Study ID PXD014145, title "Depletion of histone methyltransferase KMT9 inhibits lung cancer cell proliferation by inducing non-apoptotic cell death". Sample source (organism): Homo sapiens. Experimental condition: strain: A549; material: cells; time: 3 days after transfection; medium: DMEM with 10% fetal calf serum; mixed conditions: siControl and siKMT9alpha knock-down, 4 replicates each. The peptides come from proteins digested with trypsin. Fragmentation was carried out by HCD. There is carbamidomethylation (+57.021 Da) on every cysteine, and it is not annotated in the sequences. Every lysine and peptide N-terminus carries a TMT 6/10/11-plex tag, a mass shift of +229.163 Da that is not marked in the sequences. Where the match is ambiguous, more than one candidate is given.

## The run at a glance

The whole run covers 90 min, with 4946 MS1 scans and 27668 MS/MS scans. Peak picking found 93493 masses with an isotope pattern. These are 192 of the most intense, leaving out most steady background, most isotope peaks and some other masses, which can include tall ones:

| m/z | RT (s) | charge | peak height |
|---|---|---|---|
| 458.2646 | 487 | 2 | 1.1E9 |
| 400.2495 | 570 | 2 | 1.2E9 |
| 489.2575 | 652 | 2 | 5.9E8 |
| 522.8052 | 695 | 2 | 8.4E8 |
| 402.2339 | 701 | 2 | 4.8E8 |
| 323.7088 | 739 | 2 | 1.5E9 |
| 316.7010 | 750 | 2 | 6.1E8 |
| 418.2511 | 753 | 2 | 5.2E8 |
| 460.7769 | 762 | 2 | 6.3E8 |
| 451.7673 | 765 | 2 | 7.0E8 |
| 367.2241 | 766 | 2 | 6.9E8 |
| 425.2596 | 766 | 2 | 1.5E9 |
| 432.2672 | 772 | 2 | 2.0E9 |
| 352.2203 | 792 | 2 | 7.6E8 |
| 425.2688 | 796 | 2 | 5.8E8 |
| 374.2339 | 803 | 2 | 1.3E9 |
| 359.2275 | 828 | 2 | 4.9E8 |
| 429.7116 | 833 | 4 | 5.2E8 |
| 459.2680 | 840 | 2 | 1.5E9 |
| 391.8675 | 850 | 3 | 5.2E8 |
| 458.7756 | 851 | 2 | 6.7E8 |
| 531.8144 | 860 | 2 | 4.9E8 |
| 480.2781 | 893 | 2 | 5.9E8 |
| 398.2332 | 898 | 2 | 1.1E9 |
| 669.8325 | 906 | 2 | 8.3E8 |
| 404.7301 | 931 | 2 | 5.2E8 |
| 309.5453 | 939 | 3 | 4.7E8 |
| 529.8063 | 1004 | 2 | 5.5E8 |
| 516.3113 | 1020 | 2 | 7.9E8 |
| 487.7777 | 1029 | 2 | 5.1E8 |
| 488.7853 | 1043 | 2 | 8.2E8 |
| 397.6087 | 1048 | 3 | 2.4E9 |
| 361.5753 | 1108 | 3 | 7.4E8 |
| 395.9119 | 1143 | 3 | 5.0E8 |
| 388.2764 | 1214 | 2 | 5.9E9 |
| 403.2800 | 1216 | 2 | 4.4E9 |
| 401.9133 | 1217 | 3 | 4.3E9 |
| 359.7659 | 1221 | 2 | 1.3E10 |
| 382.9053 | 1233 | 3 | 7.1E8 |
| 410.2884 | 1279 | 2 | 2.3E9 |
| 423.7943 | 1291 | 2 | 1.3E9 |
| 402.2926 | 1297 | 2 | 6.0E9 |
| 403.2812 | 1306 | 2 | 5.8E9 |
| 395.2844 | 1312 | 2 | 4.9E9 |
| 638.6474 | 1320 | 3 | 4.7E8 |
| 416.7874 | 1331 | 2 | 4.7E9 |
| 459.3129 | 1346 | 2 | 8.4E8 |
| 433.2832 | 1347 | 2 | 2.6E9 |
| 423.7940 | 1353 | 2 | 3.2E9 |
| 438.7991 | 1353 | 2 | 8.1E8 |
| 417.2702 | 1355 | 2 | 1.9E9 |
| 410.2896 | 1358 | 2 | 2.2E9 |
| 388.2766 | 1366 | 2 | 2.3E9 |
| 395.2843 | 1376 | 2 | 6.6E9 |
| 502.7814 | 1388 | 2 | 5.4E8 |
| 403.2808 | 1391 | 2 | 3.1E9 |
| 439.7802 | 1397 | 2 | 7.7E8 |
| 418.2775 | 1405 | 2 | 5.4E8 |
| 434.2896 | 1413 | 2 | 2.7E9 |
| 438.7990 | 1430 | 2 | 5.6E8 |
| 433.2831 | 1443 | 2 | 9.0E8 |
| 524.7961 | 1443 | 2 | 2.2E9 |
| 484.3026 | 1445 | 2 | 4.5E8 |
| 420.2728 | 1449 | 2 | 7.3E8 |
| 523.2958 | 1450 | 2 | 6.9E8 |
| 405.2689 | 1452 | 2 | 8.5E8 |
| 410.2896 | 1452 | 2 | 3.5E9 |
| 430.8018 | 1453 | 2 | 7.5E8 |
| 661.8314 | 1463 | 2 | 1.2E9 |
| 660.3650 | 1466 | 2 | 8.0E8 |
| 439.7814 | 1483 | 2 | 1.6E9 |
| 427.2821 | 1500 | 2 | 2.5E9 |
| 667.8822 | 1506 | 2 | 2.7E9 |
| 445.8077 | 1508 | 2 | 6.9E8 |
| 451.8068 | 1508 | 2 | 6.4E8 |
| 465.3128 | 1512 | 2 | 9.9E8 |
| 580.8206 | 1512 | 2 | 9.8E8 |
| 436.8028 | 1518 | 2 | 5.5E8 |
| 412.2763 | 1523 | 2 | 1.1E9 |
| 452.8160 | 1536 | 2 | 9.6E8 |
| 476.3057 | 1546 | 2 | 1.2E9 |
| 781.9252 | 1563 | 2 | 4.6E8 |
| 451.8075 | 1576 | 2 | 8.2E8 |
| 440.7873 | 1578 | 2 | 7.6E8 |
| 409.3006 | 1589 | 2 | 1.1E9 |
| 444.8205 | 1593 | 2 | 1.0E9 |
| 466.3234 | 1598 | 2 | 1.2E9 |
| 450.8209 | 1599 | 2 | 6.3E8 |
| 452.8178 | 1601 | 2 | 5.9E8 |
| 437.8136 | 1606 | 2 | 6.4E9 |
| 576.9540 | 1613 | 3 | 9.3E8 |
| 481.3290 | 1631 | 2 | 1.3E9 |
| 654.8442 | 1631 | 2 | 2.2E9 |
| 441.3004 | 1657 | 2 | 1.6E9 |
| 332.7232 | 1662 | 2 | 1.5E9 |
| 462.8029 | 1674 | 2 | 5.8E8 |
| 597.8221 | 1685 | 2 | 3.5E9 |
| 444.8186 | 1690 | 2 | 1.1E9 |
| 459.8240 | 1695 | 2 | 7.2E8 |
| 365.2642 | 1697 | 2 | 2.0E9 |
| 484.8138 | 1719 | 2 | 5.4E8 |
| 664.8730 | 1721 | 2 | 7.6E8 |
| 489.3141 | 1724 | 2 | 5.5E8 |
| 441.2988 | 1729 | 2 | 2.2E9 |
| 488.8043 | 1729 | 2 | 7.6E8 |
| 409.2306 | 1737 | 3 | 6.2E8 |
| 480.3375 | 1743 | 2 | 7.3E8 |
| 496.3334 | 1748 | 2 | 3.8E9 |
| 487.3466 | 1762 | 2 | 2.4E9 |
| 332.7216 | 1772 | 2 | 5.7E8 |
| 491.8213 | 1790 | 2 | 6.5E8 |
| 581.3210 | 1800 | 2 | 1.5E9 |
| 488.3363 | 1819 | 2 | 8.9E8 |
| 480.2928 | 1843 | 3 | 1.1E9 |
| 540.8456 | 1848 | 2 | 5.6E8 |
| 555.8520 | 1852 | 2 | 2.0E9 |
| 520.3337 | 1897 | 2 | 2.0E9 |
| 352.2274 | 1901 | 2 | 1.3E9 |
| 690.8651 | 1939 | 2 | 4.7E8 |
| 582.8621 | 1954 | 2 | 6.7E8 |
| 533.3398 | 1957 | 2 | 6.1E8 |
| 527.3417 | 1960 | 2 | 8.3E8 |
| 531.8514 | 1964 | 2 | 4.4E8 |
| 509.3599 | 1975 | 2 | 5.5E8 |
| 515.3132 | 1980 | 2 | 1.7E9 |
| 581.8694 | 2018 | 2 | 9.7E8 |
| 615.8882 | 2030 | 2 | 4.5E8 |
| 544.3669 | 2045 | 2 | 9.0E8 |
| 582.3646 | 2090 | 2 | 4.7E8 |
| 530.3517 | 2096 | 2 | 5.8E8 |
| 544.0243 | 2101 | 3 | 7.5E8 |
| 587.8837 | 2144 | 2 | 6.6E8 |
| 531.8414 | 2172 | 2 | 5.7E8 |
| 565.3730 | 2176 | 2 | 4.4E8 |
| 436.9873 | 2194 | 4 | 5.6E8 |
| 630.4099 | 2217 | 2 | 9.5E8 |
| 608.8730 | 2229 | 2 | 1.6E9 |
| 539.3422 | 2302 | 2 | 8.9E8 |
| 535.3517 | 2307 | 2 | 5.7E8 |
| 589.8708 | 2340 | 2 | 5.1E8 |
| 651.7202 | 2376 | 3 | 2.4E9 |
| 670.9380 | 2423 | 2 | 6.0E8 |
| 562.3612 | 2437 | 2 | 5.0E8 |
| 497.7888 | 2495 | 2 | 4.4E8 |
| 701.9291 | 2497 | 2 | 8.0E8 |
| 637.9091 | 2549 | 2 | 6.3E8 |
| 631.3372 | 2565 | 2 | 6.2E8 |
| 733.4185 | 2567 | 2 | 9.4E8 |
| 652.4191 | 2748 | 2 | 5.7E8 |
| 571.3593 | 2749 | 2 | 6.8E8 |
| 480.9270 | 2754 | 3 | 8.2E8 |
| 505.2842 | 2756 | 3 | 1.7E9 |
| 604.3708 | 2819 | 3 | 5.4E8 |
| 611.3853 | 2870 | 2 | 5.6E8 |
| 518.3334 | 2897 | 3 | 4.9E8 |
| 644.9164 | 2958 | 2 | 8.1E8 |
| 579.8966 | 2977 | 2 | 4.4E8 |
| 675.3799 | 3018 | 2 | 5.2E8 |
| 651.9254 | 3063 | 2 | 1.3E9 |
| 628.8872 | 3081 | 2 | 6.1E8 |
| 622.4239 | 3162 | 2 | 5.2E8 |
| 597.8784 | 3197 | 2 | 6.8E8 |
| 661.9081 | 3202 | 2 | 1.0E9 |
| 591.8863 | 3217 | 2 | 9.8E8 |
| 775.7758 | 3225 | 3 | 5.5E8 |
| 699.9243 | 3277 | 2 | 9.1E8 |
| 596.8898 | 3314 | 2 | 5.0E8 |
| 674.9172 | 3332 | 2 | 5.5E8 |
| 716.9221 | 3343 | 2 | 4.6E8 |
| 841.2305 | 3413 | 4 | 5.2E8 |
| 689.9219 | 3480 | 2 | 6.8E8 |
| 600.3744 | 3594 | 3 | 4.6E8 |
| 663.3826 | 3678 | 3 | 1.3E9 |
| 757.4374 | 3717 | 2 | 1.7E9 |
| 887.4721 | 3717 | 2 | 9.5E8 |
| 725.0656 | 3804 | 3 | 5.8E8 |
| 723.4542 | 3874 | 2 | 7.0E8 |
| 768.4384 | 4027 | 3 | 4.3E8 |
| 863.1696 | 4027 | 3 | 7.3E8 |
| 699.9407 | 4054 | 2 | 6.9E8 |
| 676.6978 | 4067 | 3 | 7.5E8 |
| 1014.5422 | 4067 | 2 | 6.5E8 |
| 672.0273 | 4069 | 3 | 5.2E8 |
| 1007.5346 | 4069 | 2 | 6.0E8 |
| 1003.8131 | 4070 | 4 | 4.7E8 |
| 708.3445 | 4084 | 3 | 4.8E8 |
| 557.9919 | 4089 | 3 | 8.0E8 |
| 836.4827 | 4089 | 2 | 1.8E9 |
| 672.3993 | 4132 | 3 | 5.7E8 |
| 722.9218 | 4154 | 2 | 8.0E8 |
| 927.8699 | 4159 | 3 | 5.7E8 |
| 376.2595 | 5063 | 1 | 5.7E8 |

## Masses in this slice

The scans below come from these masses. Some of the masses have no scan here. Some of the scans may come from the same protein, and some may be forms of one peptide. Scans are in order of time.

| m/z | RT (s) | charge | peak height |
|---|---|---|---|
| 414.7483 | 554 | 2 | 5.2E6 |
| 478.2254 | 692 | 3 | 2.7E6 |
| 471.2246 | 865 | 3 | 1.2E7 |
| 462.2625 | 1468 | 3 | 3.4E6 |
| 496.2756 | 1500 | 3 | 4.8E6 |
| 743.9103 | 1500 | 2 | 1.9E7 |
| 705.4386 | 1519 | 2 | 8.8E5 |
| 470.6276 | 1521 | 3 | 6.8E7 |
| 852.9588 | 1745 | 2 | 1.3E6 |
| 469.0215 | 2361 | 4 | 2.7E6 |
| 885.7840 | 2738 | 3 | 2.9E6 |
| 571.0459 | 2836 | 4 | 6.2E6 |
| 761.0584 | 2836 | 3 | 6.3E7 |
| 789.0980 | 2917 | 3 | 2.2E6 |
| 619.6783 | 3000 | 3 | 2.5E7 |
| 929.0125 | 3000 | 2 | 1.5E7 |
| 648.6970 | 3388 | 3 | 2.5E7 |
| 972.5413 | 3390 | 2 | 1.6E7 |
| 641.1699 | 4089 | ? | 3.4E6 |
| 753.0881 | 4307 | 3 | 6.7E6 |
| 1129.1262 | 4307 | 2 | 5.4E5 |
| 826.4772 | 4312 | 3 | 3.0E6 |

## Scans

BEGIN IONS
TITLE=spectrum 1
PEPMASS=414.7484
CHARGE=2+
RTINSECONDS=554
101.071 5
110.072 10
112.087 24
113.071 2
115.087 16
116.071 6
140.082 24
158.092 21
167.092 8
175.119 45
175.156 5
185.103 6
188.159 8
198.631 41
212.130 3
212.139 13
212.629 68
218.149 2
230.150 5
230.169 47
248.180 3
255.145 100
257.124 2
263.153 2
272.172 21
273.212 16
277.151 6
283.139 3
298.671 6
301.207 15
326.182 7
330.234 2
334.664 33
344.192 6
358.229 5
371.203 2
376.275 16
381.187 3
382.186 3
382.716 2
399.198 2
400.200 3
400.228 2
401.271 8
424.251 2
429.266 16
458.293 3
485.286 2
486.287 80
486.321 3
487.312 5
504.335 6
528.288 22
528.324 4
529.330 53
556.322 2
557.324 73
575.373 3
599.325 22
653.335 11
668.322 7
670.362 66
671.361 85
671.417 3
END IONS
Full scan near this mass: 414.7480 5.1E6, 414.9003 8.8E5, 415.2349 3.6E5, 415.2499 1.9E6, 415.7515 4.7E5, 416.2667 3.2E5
Best candidate: AGAGAPR
P(correct): 99%
Fragment ions: 255.145 is y2-NH3 | 486.287 is b4 | 557.324 is b5 | 529.330 is a5 | 230.169 is cleaved tag | 175.119 is y1 | 112.087 is immonium R-NH3 | 528.288 is y6 | 158.092 is y1-NH3 | 272.172 is y2 | 429.266 is b3 | 273.212 is a1 | 301.207 is b1 | 401.271 is a3 | 326.182 is y3-NH3 | 358.229 is b2 | 458.293 is a4 | 400.228 is y4 | 257.124 is GAGA internal | 330.234 is a2

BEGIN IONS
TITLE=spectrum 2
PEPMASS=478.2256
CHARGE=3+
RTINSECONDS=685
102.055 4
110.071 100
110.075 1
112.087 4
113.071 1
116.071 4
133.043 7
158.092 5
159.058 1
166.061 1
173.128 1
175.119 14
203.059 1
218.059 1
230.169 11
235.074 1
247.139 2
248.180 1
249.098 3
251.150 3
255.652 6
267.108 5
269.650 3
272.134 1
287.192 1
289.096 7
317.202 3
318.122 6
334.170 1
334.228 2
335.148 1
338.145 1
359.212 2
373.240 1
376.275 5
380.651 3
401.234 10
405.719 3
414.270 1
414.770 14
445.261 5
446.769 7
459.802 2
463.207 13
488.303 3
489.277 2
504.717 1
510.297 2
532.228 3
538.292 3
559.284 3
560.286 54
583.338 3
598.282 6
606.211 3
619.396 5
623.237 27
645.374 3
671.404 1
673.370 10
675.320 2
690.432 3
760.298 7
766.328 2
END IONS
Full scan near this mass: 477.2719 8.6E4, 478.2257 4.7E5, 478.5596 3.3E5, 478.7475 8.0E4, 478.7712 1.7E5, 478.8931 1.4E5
Best candidate: SQDLHCGACR
P(correct): 99%
Fragment ions: 110.071 is immonium H | 560.286 is b3 | 623.237 is y5 | 175.119 is y1 | 463.207 is y4 | 230.169 is cleaved tag | 673.370 is b4 | 760.298 is y6 | 133.043 is immonium C(cam) | 289.096 is CGA internal | 318.122 is y2-NH3 | 445.261 is b2 | 158.092 is y1-NH3 | 112.087 is immonium R-NH3 | 606.211 is y5-NH3 | 380.651 is y6++ | 251.150 is LH internal | 317.202 is b1 | 405.719 is b5++ | 645.374 is a4 | 218.059 is CG internal | 335.148 is y2

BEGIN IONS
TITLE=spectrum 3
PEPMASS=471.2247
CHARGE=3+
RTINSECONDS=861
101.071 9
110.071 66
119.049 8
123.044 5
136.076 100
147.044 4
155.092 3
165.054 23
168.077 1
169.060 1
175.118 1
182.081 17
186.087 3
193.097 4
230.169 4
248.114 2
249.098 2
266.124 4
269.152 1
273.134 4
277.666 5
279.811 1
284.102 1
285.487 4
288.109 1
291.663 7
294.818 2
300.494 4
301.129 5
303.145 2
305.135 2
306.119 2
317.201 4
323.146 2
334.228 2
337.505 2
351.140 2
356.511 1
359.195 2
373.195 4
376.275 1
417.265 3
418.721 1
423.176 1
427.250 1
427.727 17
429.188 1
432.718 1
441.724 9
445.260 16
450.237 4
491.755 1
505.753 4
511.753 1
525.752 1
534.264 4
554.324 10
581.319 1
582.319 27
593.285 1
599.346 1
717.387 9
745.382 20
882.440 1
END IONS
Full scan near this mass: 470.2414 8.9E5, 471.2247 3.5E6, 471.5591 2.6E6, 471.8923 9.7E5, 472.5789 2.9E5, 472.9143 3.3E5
Best candidate: SQHYHQGYY
P(correct): 99%
Fragment ions: 136.076 is immonium Y | 110.071 is immonium H | 582.319 is b3 | 745.382 is b4 | 182.081 is y1 | 445.260 is b2 | 554.324 is a3 | 441.724 is b5++ | 101.071 is immonium Q | 717.387 is a4 | 291.663 is b3++ | 301.129 is HY internal | 534.264 is b7++ | 266.124 is QH internal | 317.201 is b1 | 505.753 is b6++ | 230.169 is cleaved tag | 373.195 is b4++ | 273.134 is HY-CO internal | 417.265 is a2 | 186.087 is QG internal | 323.146 is HQG internal | 882.440 is b5 | 525.752 is b7-NH3++ | 427.250 is b2-H2O | 432.718 is b5-H2O++ | 429.188 is QHY internal

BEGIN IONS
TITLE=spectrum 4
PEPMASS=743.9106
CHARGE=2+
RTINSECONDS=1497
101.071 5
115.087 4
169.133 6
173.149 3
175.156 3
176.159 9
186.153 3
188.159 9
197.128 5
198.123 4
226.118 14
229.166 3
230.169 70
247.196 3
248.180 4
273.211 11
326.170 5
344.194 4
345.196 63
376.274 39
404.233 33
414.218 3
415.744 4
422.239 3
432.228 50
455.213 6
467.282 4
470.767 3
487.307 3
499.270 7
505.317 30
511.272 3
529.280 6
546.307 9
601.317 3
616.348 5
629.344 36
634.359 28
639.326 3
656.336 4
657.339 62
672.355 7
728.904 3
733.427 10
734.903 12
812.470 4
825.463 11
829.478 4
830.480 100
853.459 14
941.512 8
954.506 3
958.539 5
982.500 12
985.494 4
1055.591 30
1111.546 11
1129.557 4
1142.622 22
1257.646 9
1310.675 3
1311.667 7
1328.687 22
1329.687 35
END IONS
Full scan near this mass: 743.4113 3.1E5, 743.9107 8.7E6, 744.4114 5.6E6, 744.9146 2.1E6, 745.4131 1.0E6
Best candidate: DSPQPVEEK
P(correct): 99%
Fragment ions: 830.480 is y5 | 230.169 is cleaved tag | 345.196 is b1 | 657.339 is b4 | 432.228 is b2 | 376.274 is y1 | 629.344 is a4 | 404.233 is a2 | 505.317 is y2 | 1055.591 is y7 | 634.359 is y3 | 1142.622 is y8 | 853.459 is b6 | 226.118 is PQ internal | 734.903 is p-H2O++ | 982.500 is b7 | 1111.546 is b8 | 825.463 is a6 | 733.427 is y4 | 941.512 is y6-NH3 | 455.213 is PVEE internal | 169.133 is PV-CO internal | 529.280 is b3 | 326.170 is PVE internal | 958.539 is y6 | 101.071 is immonium Q | 616.348 is y3-H2O | 197.128 is PV internal | 812.470 is y5-H2O | 415.744 is y5++ | 198.123 is PQ-CO internal | 639.326 is b4-H2O | 487.307 is y2-H2O | 414.218 is b2-H2O | 511.272 is b3-H2O | 422.239 is PQPV internal | 470.767 is y6-H2O++ | 954.506 is a7

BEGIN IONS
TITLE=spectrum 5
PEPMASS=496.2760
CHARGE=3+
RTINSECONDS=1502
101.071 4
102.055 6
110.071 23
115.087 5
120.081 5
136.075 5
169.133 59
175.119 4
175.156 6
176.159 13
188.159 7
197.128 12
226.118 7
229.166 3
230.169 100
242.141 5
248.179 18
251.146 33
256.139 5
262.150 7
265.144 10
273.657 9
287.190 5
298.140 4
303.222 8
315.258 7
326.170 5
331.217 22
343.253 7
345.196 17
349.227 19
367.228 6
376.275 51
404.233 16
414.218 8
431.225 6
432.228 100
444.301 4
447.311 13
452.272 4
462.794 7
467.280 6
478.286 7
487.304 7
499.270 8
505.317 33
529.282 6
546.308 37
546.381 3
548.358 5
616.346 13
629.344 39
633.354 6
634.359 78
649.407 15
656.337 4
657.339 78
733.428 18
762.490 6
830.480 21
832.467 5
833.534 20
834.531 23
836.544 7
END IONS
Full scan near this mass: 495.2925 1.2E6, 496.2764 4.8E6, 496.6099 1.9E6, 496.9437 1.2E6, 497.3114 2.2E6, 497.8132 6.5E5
Same neutral mass as scan 4, at another charge and at about the same time. Shared peaks include scan 4's b2, b3, b4, y1, y2, y3, y4 and y5.
Best candidate: DSPQPVEEK
P(correct): 99%
Fragment ions: 432.228 is b2 | 230.169 is cleaved tag | 634.359 is y3 | 657.339 is b4 | 169.133 is PV-CO internal | 376.275 is y1 | 629.344 is a4 | 505.317 is y2 | 830.480 is y5 | 733.428 is y4 | 345.196 is b1 | 404.233 is a2 | 616.346 is y3-H2O | 197.128 is PV internal | 414.218 is b2-H2O | 226.118 is PQ internal | 487.304 is y2-H2O | 102.055 is immonium E | 529.282 is b3 | 326.170 is PVE internal | 101.071 is immonium Q

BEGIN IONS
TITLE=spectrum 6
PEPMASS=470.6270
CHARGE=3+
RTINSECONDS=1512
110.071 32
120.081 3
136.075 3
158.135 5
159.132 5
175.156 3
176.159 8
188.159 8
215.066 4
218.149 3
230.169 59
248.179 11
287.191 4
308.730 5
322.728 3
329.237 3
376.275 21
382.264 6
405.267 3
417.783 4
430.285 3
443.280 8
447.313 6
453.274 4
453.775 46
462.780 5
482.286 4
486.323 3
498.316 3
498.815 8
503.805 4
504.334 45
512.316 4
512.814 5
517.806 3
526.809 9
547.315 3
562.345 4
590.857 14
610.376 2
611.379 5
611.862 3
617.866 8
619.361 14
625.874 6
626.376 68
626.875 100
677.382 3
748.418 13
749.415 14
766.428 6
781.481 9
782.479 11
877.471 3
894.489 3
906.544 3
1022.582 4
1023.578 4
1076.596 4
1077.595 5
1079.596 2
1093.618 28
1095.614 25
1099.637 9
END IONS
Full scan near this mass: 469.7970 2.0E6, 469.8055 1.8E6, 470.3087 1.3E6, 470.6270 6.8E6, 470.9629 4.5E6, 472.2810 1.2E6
Best candidate: GKFDGAK
P(correct): 99%
Fragment ions: 230.169 is cleaved tag | 453.775 is b4++ | 504.334 is y3 | 376.275 is y1 | 619.361 is y4 | 748.418 is y5-H2O | 766.428 is y5 | 447.313 is y2 | 562.345 is y6++ | 287.191 is b1 | 482.286 is b5++ | 517.806 is b6++ | 322.728 is b2++ | 486.323 is y3-H2O | 430.285 is y2-NH3 | 120.081 is immonium F | 906.544 is b4 | 677.382 is KFDG internal

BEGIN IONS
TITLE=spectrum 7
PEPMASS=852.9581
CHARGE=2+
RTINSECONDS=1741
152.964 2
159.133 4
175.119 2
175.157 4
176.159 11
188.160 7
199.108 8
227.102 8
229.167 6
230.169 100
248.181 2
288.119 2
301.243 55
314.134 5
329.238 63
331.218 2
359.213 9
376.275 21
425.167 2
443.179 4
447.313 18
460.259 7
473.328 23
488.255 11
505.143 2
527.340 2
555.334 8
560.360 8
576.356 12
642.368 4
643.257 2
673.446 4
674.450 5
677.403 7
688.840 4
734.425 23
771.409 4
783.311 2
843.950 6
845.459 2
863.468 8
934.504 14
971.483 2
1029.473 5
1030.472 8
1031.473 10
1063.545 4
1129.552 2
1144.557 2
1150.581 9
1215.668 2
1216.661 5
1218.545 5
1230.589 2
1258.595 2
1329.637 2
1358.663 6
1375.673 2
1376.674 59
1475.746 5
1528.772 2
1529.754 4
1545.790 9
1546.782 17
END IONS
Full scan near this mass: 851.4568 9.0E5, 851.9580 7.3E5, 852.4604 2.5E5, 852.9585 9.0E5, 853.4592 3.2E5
Best candidate: VPESEAEGTEAK
P(correct): 99%
Fragment ions: 230.169 is cleaved tag | 329.238 is b1 | 1376.674 is y11 | 301.243 is a1 | 734.425 is y5 | 376.275 is y1 | 447.313 is y2 | 934.504 is y7 | 576.356 is y3 | 1150.581 is y9 | 863.468 is y6 | 199.108 is PE-CO internal | 555.334 is b3 | 227.102 is PE internal | 677.403 is y4 | 1358.663 is y11-H2O | 843.950 is p-H2O++ | 314.134 is PES internal | 771.409 is b5 | 1063.545 is y8 | 688.840 is y11++ | 443.179 is PESE internal | 642.368 is b4 | 1329.637 is b11 | 971.483 is b7 | 643.257 is PESEAE internal | 1258.595 is b10 | 845.459 is y6-H2O | 527.340 is a3 | 288.119 is SEA internal | 1129.552 is b9

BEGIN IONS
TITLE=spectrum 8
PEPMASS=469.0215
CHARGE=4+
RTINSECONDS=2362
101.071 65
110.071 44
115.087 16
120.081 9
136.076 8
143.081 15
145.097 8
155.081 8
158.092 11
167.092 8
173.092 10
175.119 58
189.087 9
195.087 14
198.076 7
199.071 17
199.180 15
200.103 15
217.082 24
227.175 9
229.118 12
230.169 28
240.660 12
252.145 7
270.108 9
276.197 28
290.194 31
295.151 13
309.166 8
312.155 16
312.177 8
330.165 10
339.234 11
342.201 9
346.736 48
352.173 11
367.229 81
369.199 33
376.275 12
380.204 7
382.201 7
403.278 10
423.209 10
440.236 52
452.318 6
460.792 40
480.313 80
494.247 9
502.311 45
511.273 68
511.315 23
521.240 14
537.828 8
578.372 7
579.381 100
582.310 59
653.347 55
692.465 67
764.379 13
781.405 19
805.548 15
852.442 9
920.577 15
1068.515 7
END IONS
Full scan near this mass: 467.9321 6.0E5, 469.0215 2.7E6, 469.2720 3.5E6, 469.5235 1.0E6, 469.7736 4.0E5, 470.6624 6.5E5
Best candidate: HLVLLDTAQAAAAGHR
P(correct): 99%
Fragment ions: 579.381 is b3 | 367.229 is b1 | 480.313 is b2 | 511.273 is y5 | 692.465 is b4 | 101.071 is immonium Q | 582.310 is y6 | 175.119 is y1 | 653.347 is y7 | 440.236 is y4 | 346.736 is b4++ | 502.311 is b7-H2O++ | 110.071 is immonium H | 460.792 is b6++ | 369.199 is y3 | 290.194 is b3++ | 230.169 is cleaved tag | 217.082 is DT internal | 511.315 is b7++ | 781.405 is y8 | 199.071 is DT-H2O internal | 115.087 is AA-CO internal | 312.155 is LDT-H2O internal | 920.577 is b6 | 199.180 is LL-CO internal | 143.081 is AA internal | 200.103 is AQ internal | 805.548 is b5 | 195.087 is GH internal | 764.379 is y8-NH3 | 295.151 is y2-NH3 | 229.118 is LD internal | 240.660 is b2++ | 352.173 is y3-NH3 | 339.234 is a1 | 158.092 is y1-NH3 | 423.209 is y4-NH3 | 330.165 is LDT internal | 403.278 is b5++ | 173.092 is TA internal | 494.247 is y5-NH3 | 342.201 is LLD internal | 189.087 is DT-CO internal | 852.442 is y9 | 227.175 is LL internal | 145.097 is TA-CO internal | 167.092 is GH-CO internal | 537.828 is b8-H2O++ | 312.177 is y2 | 155.081 is TA-H2O internal | 1068.515 is y11 | 452.318 is a2

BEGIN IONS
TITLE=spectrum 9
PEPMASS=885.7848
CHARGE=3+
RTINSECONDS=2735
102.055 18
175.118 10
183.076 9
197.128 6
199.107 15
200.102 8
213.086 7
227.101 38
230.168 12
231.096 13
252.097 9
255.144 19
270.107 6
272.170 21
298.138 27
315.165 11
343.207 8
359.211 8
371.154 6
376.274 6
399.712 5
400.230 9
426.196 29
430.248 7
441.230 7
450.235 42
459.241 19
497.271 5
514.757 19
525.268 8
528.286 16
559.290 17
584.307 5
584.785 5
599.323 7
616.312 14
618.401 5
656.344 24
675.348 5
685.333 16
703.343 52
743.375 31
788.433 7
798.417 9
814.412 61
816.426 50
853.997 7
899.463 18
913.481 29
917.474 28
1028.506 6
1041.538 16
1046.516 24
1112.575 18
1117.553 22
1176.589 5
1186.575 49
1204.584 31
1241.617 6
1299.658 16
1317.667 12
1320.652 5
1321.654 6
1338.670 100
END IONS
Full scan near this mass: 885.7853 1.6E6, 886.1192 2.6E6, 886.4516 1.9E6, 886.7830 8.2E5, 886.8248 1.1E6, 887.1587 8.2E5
Relative to scan 1, the neutral mass is about 1826.85 Da heavier. The peaks in common include that scan's y1, y2, y4 and y6.
Best candidate: EAEGSLTEASLPEAQVASGAGAGAPR
P(correct): 99%
Fragment ions: 1338.670 is y15 | 814.412 is y10 | 703.343 is b5 | 816.426 is b6 | 1186.575 is b10-H2O | 227.101 is PE internal | 1204.584 is b10 | 743.375 is y9 | 913.481 is y11 | 426.196 is PEAQ internal | 917.474 is b7 | 298.138 is PEA internal | 656.344 is y8 | 1046.516 is b8 | 1117.553 is b9 | 272.170 is y2 | 255.144 is y2-NH3 | 102.055 is immonium E | 899.463 is b7-H2O | 1112.575 is y13 | 559.290 is b3 | 1299.658 is b11-H2O | 685.333 is b5-H2O | 528.286 is y6 | 1041.538 is y12 | 199.107 is PE-CO internal | 616.312 is b4 | 231.096 is TE internal | 1317.667 is b11 | 230.168 is cleaved tag | 315.165 is VASG internal | 175.118 is y1 | 798.417 is b6-H2O | 400.230 is y4 | 200.102 is AQ internal | 359.211 is b1 | 525.268 is PEAQV internal | 343.207 is y3 | 213.086 is TE-H2O internal | 788.433 is a6 | 430.248 is b2 | 599.323 is y7 | 1241.617 is y14 | 1028.506 is b8-H2O | 1321.654 is y15-NH3 | 1320.652 is y15-H2O | 675.348 is a5 | 1176.589 is a10

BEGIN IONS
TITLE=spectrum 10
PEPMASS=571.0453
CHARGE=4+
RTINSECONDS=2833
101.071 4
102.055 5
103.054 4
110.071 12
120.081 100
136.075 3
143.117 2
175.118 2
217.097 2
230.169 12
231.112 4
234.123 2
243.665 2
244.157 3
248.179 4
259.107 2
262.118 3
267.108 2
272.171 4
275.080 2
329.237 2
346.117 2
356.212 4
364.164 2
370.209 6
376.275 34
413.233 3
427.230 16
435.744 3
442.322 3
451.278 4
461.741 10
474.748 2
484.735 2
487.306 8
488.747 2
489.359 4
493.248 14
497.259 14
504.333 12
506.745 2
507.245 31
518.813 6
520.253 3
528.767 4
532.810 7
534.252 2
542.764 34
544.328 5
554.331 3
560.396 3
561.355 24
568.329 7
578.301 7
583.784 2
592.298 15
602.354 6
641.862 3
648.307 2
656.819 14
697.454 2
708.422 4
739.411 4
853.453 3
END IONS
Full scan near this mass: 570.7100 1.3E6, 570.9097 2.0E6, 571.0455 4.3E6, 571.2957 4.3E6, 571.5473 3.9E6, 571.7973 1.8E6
Best candidate: VLCHNCAVEFNFGQK
P(correct): 99%
Fragment ions: 120.081 is immonium F | 376.275 is y1 | 542.764 is b7++ | 507.245 is b6++ | 561.355 is y3 | 427.230 is b5++ | 592.298 is b8++ | 656.819 is b9++ | 504.333 is y2 | 230.169 is cleaved tag | 110.071 is immonium H | 487.306 is y2-NH3 | 602.354 is b3 | 370.209 is b4++ | 102.055 is immonium E | 544.328 is y3-NH3 | 739.411 is b4 | 708.422 is y4 | 101.071 is immonium Q | 244.157 is y2-NH3++ | 442.322 is b2 | 853.453 is b5 | 262.118 is FN internal | 275.080 is NC internal | 329.237 is b1 | 534.252 is b7-NH3++ | 346.117 is NCA internal | 234.123 is FN-CO internal | 583.784 is b8-NH3++ | 648.307 is b9-NH3++

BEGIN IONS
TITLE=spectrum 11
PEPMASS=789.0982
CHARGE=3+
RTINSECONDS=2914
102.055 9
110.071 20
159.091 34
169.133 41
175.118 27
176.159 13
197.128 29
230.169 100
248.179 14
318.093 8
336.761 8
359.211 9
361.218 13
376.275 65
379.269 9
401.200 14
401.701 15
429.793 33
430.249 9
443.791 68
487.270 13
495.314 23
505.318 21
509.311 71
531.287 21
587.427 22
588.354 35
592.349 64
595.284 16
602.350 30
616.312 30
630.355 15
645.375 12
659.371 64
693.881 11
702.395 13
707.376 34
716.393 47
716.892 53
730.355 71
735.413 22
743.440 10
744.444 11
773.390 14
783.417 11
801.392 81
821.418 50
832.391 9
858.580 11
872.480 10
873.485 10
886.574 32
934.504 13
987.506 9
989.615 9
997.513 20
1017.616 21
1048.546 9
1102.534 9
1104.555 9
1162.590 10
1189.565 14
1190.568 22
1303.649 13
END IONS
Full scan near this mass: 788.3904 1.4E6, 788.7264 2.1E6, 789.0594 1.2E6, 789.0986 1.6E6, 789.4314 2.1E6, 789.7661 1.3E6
Best candidate: KLGEMWNNLNDSEK
P(correct): 99%
Fragment ions: 230.169 is cleaved tag | 509.311 is b5++ | 443.791 is b4++ | 376.275 is y1 | 659.371 is b7++ | 592.349 is y3 | 716.892 is b8++ isotope | 821.418 is y5 | 716.393 is b8++ | 159.091 is immonium W | 707.376 is y4 | 886.574 is b4 | 602.350 is b6++ | 587.427 is b1 | 1017.616 is b5 | 505.318 is y2 | 934.504 is y6 | 858.580 is a4 | 783.417 is p-NH3+++ | 1162.590 is y8 | 1048.546 is y7 | 102.055 is immonium E | 379.269 is b3++ | 989.615 is a5

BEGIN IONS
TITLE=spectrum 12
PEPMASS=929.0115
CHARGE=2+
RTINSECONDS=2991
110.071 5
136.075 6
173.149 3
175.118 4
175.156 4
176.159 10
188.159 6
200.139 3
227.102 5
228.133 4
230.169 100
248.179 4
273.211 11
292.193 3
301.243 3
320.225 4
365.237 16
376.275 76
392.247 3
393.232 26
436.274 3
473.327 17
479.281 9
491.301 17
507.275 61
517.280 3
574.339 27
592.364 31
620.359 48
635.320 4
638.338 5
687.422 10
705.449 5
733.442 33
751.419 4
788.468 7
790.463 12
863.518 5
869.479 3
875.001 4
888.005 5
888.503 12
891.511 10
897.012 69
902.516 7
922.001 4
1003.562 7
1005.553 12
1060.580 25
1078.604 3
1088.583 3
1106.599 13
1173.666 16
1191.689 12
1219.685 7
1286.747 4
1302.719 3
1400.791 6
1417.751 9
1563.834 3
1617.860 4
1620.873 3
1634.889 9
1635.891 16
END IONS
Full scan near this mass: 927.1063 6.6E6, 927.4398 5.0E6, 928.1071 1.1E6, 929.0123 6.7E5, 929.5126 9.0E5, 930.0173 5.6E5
Best candidate: YNILGTNTIM(ox)DK
P(correct): 99%
Fragment ions: 230.169 is cleaved tag | 376.275 is y1 | 897.012 is p-CH4SO++ | 507.275 is b2 | 620.359 is b3 | 733.442 is b4 | 592.364 is a3 | 574.339 is y3-CH4SO | 393.232 is b1 | 1060.580 is y8-CH4SO | 491.301 is y2 | 1173.666 is y9-CH4SO | 365.237 is a1 | 1106.599 is b8 | 790.463 is b5 | 1191.689 is a9 | 1005.553 is b7 | 891.511 is b6 | 687.422 is y4-CH4SO | 1417.751 is b11-CH4SO | 479.281 is a2 | 902.516 is y6-CH4SO | 788.468 is y5-CH4SO | 1219.685 is b9 | 1003.562 is y7-CH4SO | 1400.791 is y11-CH4SO | 136.075 is immonium Y | 863.518 is a6 | 705.449 is a4 | 638.338 is y3 | 1286.747 is y10-CH4SO | 228.133 is NI internal | 751.419 is y4 | 200.139 is NI-CO internal | 1078.604 is a8 | 1302.719 is b10-CH4SO | 1088.583 is b8-H2O

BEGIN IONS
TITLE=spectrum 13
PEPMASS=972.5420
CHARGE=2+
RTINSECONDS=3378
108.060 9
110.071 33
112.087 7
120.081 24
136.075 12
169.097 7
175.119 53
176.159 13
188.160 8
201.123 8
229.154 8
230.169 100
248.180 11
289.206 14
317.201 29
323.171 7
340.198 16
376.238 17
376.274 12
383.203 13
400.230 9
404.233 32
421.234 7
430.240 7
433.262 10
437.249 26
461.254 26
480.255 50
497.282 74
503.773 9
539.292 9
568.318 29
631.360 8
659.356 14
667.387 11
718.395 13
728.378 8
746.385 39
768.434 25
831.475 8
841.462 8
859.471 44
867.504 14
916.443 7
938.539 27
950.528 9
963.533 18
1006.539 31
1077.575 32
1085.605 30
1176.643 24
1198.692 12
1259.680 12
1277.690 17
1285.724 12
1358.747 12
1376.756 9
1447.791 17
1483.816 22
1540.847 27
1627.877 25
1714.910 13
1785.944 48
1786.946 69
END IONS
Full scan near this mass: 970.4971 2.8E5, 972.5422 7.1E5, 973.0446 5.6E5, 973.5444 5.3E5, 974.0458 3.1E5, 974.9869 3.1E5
Best candidate: SSGPTSLFAVTVAPPGAR
P(correct): 99%
Fragment ions: 230.169 is cleaved tag | 497.282 is y5 | 175.119 is y1 | 480.255 is y5-NH3 | 859.471 is b7 | 746.385 is b6 | 1077.575 is b9 | 404.233 is b2 | 1006.539 is b8 | 1085.605 is y11 | 317.201 is b1 | 568.318 is y6 | 938.539 is y10 | 1540.847 is y16 | 461.254 is b3 | 1627.877 is y17 | 768.434 is y8 | 1176.643 is b10 | 120.081 is immonium F | 1483.816 is y15 | 963.533 is p-H2O++ | 1277.690 is b11 | 1447.791 is b13 | 376.238 is a2 | 867.504 is y9 | 289.206 is a1 | 659.356 is b5 | 718.395 is a6 | 383.203 is y4-NH3 | 1198.692 is y12 | 1259.680 is b11-H2O | 1285.724 is y13 | 1358.747 is b12-H2O | 667.387 is y7 | 433.262 is a3 | 1376.756 is b12 | 400.230 is y4 | 631.360 is a5 | 201.123 is SL internal | 841.462 is b7-H2O | 728.378 is b6-H2O | 831.475 is a7 | 169.097 is AP internal | 112.087 is immonium R-NH3 | 323.171 is APPG internal

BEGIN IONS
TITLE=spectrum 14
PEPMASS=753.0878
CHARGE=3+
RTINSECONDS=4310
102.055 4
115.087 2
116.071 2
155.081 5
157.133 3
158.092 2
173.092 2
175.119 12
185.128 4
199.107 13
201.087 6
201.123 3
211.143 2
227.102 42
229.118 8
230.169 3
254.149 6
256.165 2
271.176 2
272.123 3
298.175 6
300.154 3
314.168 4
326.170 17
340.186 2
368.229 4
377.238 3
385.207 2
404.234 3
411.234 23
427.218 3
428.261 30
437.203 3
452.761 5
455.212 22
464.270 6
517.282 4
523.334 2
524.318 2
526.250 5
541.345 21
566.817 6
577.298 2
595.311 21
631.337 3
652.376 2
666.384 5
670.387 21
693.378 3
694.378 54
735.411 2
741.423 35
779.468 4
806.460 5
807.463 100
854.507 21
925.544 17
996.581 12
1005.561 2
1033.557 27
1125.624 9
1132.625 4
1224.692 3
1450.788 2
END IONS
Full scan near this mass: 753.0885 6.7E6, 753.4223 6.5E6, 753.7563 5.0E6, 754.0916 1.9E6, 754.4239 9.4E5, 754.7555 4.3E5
Best candidate: FSMVLPEVEAALAEIPGVR
P(correct): 99%
Fragment ions: 807.463 is b5 | 694.378 is b4 | 227.102 is PE internal | 741.423 is y7 | 428.261 is y4 | 1033.557 is b7 | 411.234 is y4-NH3 | 455.212 is PEVE internal | 541.345 is y5 | 595.311 is b3 | 670.387 is y6 | 854.507 is y8 | 925.544 is y9 | 326.170 is PEV internal | 199.107 is PE-CO internal | 175.119 is y1 | 996.581 is y10 | 1125.624 is y11 | 229.118 is EV internal | 464.270 is b2 | 254.149 is PGV internal | 201.087 is EA internal | 666.384 is a4 | 526.250 is PEVEA internal | 155.081 is PG internal | 102.055 is immonium E | 185.128 is AL internal | 779.468 is a5 | 1132.625 is b8 | 314.168 is LAE internal | 272.123 is EAA internal | 230.169 is cleaved tag | 300.154 is VEA internal | 1224.692 is y12 | 201.123 is EV-CO internal | 157.133 is AL-CO internal | 377.238 is b1 | 1005.561 is a7 | 271.176 is y5++ | 652.376 is y6-H2O | 340.186 is LPE internal | 158.092 is y1-NH3 | 385.207 is EAAL internal | 1450.788 is y14 | 211.143 is LP internal | 577.298 is b3-H2O | 524.318 is y5-NH3 | 256.165 is AAL internal | 173.092 is EA-CO internal

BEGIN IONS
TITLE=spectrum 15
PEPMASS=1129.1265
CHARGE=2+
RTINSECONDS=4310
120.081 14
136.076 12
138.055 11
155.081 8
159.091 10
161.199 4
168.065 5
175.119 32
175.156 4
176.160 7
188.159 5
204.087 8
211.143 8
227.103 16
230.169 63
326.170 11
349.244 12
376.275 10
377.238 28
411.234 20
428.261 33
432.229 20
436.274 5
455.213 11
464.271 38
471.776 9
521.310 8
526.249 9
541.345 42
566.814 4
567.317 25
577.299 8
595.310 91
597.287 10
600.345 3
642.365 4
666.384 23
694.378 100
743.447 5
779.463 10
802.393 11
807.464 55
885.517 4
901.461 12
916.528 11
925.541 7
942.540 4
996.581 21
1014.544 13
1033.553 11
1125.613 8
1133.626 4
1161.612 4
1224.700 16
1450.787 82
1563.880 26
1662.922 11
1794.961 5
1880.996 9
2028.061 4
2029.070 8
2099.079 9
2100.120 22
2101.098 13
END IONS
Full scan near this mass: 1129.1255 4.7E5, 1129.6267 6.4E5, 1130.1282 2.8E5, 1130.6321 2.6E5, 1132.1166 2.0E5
Same neutral mass as scan 14, at another charge and at about the same time. Recurring here: that scan's y1, y4, y5, y9, y10, y11, y12 and y14.
Best candidate: FSMVLPEVEAALAEIPGVR
P(correct): 99%
Fragment ions: 694.378 is b4 | 595.310 is b3 | 1450.787 is y14 | 230.169 is cleaved tag | 807.464 is b5 | 541.345 is y5 | 464.271 is b2 | 428.261 is y4 | 175.119 is y1 | 377.238 is b1 | 1563.880 is y15 | 567.317 is a3 | 666.384 is a4 | 996.581 is y10 | 411.234 is y4-NH3 | 227.103 is PE internal | 1224.700 is y12 | 120.081 is immonium F | 349.244 is a1 | 326.170 is PEV internal | 1033.553 is b7 | 455.213 is PEVE internal | 1662.922 is y16 | 597.287 is PEVEAA internal | 779.463 is a5 | 1880.996 is y18 | 526.249 is PEVEA internal | 577.299 is b3-H2O | 1125.613 is y11 | 211.143 is LP internal | 155.081 is PG internal | 925.541 is y9 | 436.274 is a2

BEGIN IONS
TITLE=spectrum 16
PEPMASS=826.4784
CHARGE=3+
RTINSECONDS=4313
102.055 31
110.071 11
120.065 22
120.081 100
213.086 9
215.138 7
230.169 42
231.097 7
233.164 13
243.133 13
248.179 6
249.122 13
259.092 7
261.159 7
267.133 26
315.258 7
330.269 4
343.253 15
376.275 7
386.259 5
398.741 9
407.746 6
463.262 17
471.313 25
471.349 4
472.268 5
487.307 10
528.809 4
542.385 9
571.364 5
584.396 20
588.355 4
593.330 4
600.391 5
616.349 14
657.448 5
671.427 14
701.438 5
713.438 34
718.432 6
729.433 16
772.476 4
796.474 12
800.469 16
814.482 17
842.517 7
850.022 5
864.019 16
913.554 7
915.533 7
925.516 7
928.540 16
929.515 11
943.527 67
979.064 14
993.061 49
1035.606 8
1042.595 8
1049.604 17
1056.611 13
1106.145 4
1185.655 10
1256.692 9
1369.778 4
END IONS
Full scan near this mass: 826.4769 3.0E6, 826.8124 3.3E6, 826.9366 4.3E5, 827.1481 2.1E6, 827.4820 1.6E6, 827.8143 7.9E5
Best candidate: unknown

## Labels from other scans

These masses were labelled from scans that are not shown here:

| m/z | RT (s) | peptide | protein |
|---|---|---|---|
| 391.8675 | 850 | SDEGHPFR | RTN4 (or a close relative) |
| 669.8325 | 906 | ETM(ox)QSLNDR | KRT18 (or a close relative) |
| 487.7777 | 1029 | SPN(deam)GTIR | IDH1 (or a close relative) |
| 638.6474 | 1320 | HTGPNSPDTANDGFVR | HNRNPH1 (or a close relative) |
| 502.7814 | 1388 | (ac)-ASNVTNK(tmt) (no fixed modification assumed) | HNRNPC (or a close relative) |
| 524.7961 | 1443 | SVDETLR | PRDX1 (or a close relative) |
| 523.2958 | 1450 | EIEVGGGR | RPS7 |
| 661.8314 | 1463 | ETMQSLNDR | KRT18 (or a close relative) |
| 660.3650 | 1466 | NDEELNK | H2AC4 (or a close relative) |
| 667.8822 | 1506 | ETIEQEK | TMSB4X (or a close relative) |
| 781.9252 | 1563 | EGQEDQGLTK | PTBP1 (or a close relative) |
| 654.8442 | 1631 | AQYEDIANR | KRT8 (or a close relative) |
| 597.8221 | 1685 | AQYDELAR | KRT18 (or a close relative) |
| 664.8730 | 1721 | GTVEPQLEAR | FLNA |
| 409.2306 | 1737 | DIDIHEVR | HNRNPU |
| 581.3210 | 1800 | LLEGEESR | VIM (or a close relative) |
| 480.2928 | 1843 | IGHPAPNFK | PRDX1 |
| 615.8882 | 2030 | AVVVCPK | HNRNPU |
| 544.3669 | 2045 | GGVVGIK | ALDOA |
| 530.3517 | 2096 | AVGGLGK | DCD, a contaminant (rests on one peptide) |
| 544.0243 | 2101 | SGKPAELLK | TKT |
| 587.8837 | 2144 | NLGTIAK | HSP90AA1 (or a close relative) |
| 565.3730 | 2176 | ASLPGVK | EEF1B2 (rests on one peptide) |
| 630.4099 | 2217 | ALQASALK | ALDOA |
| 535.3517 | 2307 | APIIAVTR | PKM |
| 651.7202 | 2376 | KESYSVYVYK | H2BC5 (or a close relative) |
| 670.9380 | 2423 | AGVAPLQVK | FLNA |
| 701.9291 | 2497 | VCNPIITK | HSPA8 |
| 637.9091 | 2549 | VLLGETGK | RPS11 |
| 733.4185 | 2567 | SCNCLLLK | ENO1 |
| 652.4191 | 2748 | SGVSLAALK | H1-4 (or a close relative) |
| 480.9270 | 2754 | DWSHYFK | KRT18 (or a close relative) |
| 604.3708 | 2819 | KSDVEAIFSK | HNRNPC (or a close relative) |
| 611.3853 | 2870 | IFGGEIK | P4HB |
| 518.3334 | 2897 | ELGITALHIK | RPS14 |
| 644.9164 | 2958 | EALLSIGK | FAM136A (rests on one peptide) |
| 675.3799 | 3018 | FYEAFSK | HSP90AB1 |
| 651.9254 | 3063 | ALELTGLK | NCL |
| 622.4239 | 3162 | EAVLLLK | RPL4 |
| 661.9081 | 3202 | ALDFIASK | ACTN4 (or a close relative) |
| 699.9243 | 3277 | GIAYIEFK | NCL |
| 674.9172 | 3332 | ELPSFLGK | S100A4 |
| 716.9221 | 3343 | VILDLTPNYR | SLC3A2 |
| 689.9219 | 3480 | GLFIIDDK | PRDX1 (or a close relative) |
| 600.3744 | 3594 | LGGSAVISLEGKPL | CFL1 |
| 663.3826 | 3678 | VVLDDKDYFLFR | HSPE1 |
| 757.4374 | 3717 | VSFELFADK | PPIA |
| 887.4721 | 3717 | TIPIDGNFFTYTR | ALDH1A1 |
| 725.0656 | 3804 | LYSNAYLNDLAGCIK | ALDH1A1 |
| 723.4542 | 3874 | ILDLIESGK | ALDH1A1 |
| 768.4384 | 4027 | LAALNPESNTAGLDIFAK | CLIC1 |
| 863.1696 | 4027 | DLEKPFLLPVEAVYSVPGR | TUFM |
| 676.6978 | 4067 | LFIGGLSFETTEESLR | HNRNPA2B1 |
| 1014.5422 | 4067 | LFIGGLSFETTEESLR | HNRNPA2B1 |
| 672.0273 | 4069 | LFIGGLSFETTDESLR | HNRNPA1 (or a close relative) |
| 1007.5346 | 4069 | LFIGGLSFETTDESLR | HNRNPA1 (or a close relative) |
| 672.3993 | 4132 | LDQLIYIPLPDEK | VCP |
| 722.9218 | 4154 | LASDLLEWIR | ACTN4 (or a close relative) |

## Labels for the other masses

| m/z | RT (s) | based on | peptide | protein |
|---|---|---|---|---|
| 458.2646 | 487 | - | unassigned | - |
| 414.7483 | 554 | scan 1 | AGAGAPR | EHBP1L1 (or a close relative) |
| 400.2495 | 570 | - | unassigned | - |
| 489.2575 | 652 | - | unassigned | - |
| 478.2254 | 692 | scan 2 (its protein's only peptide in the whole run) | SQDLHCGACR | CNPY2 (rests on one peptide) |
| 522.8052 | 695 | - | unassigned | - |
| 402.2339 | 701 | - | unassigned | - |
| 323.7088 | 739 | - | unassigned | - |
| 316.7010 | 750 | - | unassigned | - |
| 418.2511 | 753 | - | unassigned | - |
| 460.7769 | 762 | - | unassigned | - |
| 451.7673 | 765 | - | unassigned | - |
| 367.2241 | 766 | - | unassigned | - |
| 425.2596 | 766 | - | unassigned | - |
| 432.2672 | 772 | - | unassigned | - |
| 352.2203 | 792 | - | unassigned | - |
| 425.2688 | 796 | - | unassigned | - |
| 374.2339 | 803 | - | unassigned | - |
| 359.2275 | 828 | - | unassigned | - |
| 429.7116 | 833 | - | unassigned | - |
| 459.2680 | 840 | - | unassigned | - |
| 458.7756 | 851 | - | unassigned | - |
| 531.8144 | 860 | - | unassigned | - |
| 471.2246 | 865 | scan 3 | SQHYHQGYY | HNRNPU |
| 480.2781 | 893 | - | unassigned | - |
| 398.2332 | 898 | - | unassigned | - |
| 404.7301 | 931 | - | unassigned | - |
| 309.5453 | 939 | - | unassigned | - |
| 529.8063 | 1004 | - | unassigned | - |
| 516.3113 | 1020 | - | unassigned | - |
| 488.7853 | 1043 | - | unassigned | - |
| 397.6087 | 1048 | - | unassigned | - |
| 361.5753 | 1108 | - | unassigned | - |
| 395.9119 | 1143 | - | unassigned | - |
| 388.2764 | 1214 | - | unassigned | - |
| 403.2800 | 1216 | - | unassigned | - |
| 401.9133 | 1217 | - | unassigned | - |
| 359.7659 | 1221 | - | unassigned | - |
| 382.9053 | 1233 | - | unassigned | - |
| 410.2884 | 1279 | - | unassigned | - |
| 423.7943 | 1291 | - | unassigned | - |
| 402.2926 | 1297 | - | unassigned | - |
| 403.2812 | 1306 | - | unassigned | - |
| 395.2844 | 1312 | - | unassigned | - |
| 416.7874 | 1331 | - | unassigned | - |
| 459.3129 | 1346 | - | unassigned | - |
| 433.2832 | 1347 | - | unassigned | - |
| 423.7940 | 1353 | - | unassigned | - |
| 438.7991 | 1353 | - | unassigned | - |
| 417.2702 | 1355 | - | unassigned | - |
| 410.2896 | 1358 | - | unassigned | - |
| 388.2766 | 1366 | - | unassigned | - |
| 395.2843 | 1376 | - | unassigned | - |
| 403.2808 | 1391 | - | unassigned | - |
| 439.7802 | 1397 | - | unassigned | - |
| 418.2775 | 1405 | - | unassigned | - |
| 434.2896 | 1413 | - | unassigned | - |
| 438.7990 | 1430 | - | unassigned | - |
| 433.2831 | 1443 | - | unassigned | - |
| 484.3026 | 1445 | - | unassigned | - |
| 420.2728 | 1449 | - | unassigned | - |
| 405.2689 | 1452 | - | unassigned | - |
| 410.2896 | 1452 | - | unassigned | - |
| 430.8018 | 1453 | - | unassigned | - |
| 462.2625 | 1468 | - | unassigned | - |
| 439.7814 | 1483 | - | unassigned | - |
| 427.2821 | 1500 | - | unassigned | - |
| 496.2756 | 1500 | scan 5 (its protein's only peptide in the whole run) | DSPQPVEEK | UQCC1 (rests on one peptide) |
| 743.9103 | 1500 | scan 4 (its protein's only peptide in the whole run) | DSPQPVEEK | UQCC1 (rests on one peptide) |
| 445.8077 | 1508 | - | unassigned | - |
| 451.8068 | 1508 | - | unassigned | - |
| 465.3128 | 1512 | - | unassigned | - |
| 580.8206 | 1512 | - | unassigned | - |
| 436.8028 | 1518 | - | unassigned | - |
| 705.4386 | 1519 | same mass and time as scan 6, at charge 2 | GKFDGAK | HMGB3 |
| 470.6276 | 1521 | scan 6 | GKFDGAK | HMGB3 |
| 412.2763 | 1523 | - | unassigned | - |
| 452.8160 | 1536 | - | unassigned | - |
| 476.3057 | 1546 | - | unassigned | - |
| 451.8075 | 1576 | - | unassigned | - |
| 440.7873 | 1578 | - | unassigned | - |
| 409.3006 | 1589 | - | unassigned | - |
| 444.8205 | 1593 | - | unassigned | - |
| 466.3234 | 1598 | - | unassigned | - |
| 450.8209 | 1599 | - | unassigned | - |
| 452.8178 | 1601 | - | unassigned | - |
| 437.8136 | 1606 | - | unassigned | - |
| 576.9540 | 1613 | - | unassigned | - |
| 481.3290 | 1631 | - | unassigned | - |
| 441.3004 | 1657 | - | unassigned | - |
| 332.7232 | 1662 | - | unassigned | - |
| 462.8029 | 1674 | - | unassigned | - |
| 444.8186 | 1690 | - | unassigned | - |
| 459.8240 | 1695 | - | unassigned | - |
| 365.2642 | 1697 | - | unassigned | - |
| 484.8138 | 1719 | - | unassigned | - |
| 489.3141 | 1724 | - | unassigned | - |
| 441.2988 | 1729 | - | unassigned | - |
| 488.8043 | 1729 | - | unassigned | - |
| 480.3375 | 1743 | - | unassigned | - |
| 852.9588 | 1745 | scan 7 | VPESEAEGTEAK | EHBP1L1 |
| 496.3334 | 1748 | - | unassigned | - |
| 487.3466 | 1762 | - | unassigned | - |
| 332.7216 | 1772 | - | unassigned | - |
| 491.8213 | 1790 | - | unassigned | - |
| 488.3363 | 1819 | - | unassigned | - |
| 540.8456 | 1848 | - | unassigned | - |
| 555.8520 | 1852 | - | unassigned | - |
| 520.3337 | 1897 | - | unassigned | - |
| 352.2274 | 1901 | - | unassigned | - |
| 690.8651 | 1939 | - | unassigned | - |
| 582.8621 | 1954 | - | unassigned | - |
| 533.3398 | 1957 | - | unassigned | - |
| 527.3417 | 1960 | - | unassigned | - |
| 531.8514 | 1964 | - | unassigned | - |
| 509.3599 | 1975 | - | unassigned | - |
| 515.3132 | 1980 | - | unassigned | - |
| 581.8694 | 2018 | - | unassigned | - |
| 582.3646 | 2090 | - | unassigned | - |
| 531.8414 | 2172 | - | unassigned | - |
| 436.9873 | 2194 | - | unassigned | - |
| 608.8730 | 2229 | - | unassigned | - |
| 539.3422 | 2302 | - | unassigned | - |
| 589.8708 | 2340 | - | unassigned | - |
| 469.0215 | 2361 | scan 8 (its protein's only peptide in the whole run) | HLVLLDTAQAAAAGHR | MAN2B1 (rests on one peptide) |
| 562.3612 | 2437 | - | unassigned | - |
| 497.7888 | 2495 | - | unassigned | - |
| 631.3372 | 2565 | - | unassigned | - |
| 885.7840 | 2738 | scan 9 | EAEGSLTEASLPEAQVASGAGAGAPR | EHBP1L1 |
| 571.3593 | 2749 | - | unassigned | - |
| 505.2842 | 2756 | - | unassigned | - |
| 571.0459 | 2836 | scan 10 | VLCHNCAVEFNFGQK | HNRNPU |
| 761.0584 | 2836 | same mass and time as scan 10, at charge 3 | VLCHNCAVEFNFGQK | HNRNPU |
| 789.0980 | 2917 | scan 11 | KLGEMWNNLNDSEK | HMGB3 |
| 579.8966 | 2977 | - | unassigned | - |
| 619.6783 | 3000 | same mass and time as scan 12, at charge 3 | YNILGTNTIM(ox)DK | HNRNPU |
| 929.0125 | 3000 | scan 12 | YNILGTNTIM(ox)DK | HNRNPU |
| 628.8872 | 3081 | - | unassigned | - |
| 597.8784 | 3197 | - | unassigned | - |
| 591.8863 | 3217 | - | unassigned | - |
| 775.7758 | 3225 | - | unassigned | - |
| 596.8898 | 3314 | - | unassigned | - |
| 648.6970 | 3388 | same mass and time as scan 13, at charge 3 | SSGPTSLFAVTVAPPGAR | HNRNPU |
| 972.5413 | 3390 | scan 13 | SSGPTSLFAVTVAPPGAR | HNRNPU |
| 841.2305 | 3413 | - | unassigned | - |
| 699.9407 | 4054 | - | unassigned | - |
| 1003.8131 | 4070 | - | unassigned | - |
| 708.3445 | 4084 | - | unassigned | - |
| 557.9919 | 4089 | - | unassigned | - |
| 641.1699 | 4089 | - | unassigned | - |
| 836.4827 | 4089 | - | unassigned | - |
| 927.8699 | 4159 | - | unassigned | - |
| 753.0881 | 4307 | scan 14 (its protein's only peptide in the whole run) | FSMVLPEVEAALAEIPGVR | ISOC1 (rests on one peptide) |
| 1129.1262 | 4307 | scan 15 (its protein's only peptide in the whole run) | FSMVLPEVEAALAEIPGVR | ISOC1 (rests on one peptide) |
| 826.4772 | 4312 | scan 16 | unassigned | - |
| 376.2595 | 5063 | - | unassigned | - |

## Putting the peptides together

- Scans 1, 7 and 9: 3 peptides of EH domain-binding protein 1-like protein 1 (EHBP1L1, Q8N3D4). These scans cover residues 711-722 and 989-1014 of its 1523 residues. 1 of the peptides could also come from a close relative.
- Scans 3, 10, 12 and 13: 4 peptides of Heterogeneous nuclear ribonucleoprotein U (HNRNPU, Q00839). These scans cover residues 187-204, 448-462, 525-536 and 817-825 of its 825 residues.
- Scans 6 and 11: 2 peptides of High mobility group protein B3 (HMGB3, O15347). These scans cover residues 126-139 and 164-170 of its 200 residues.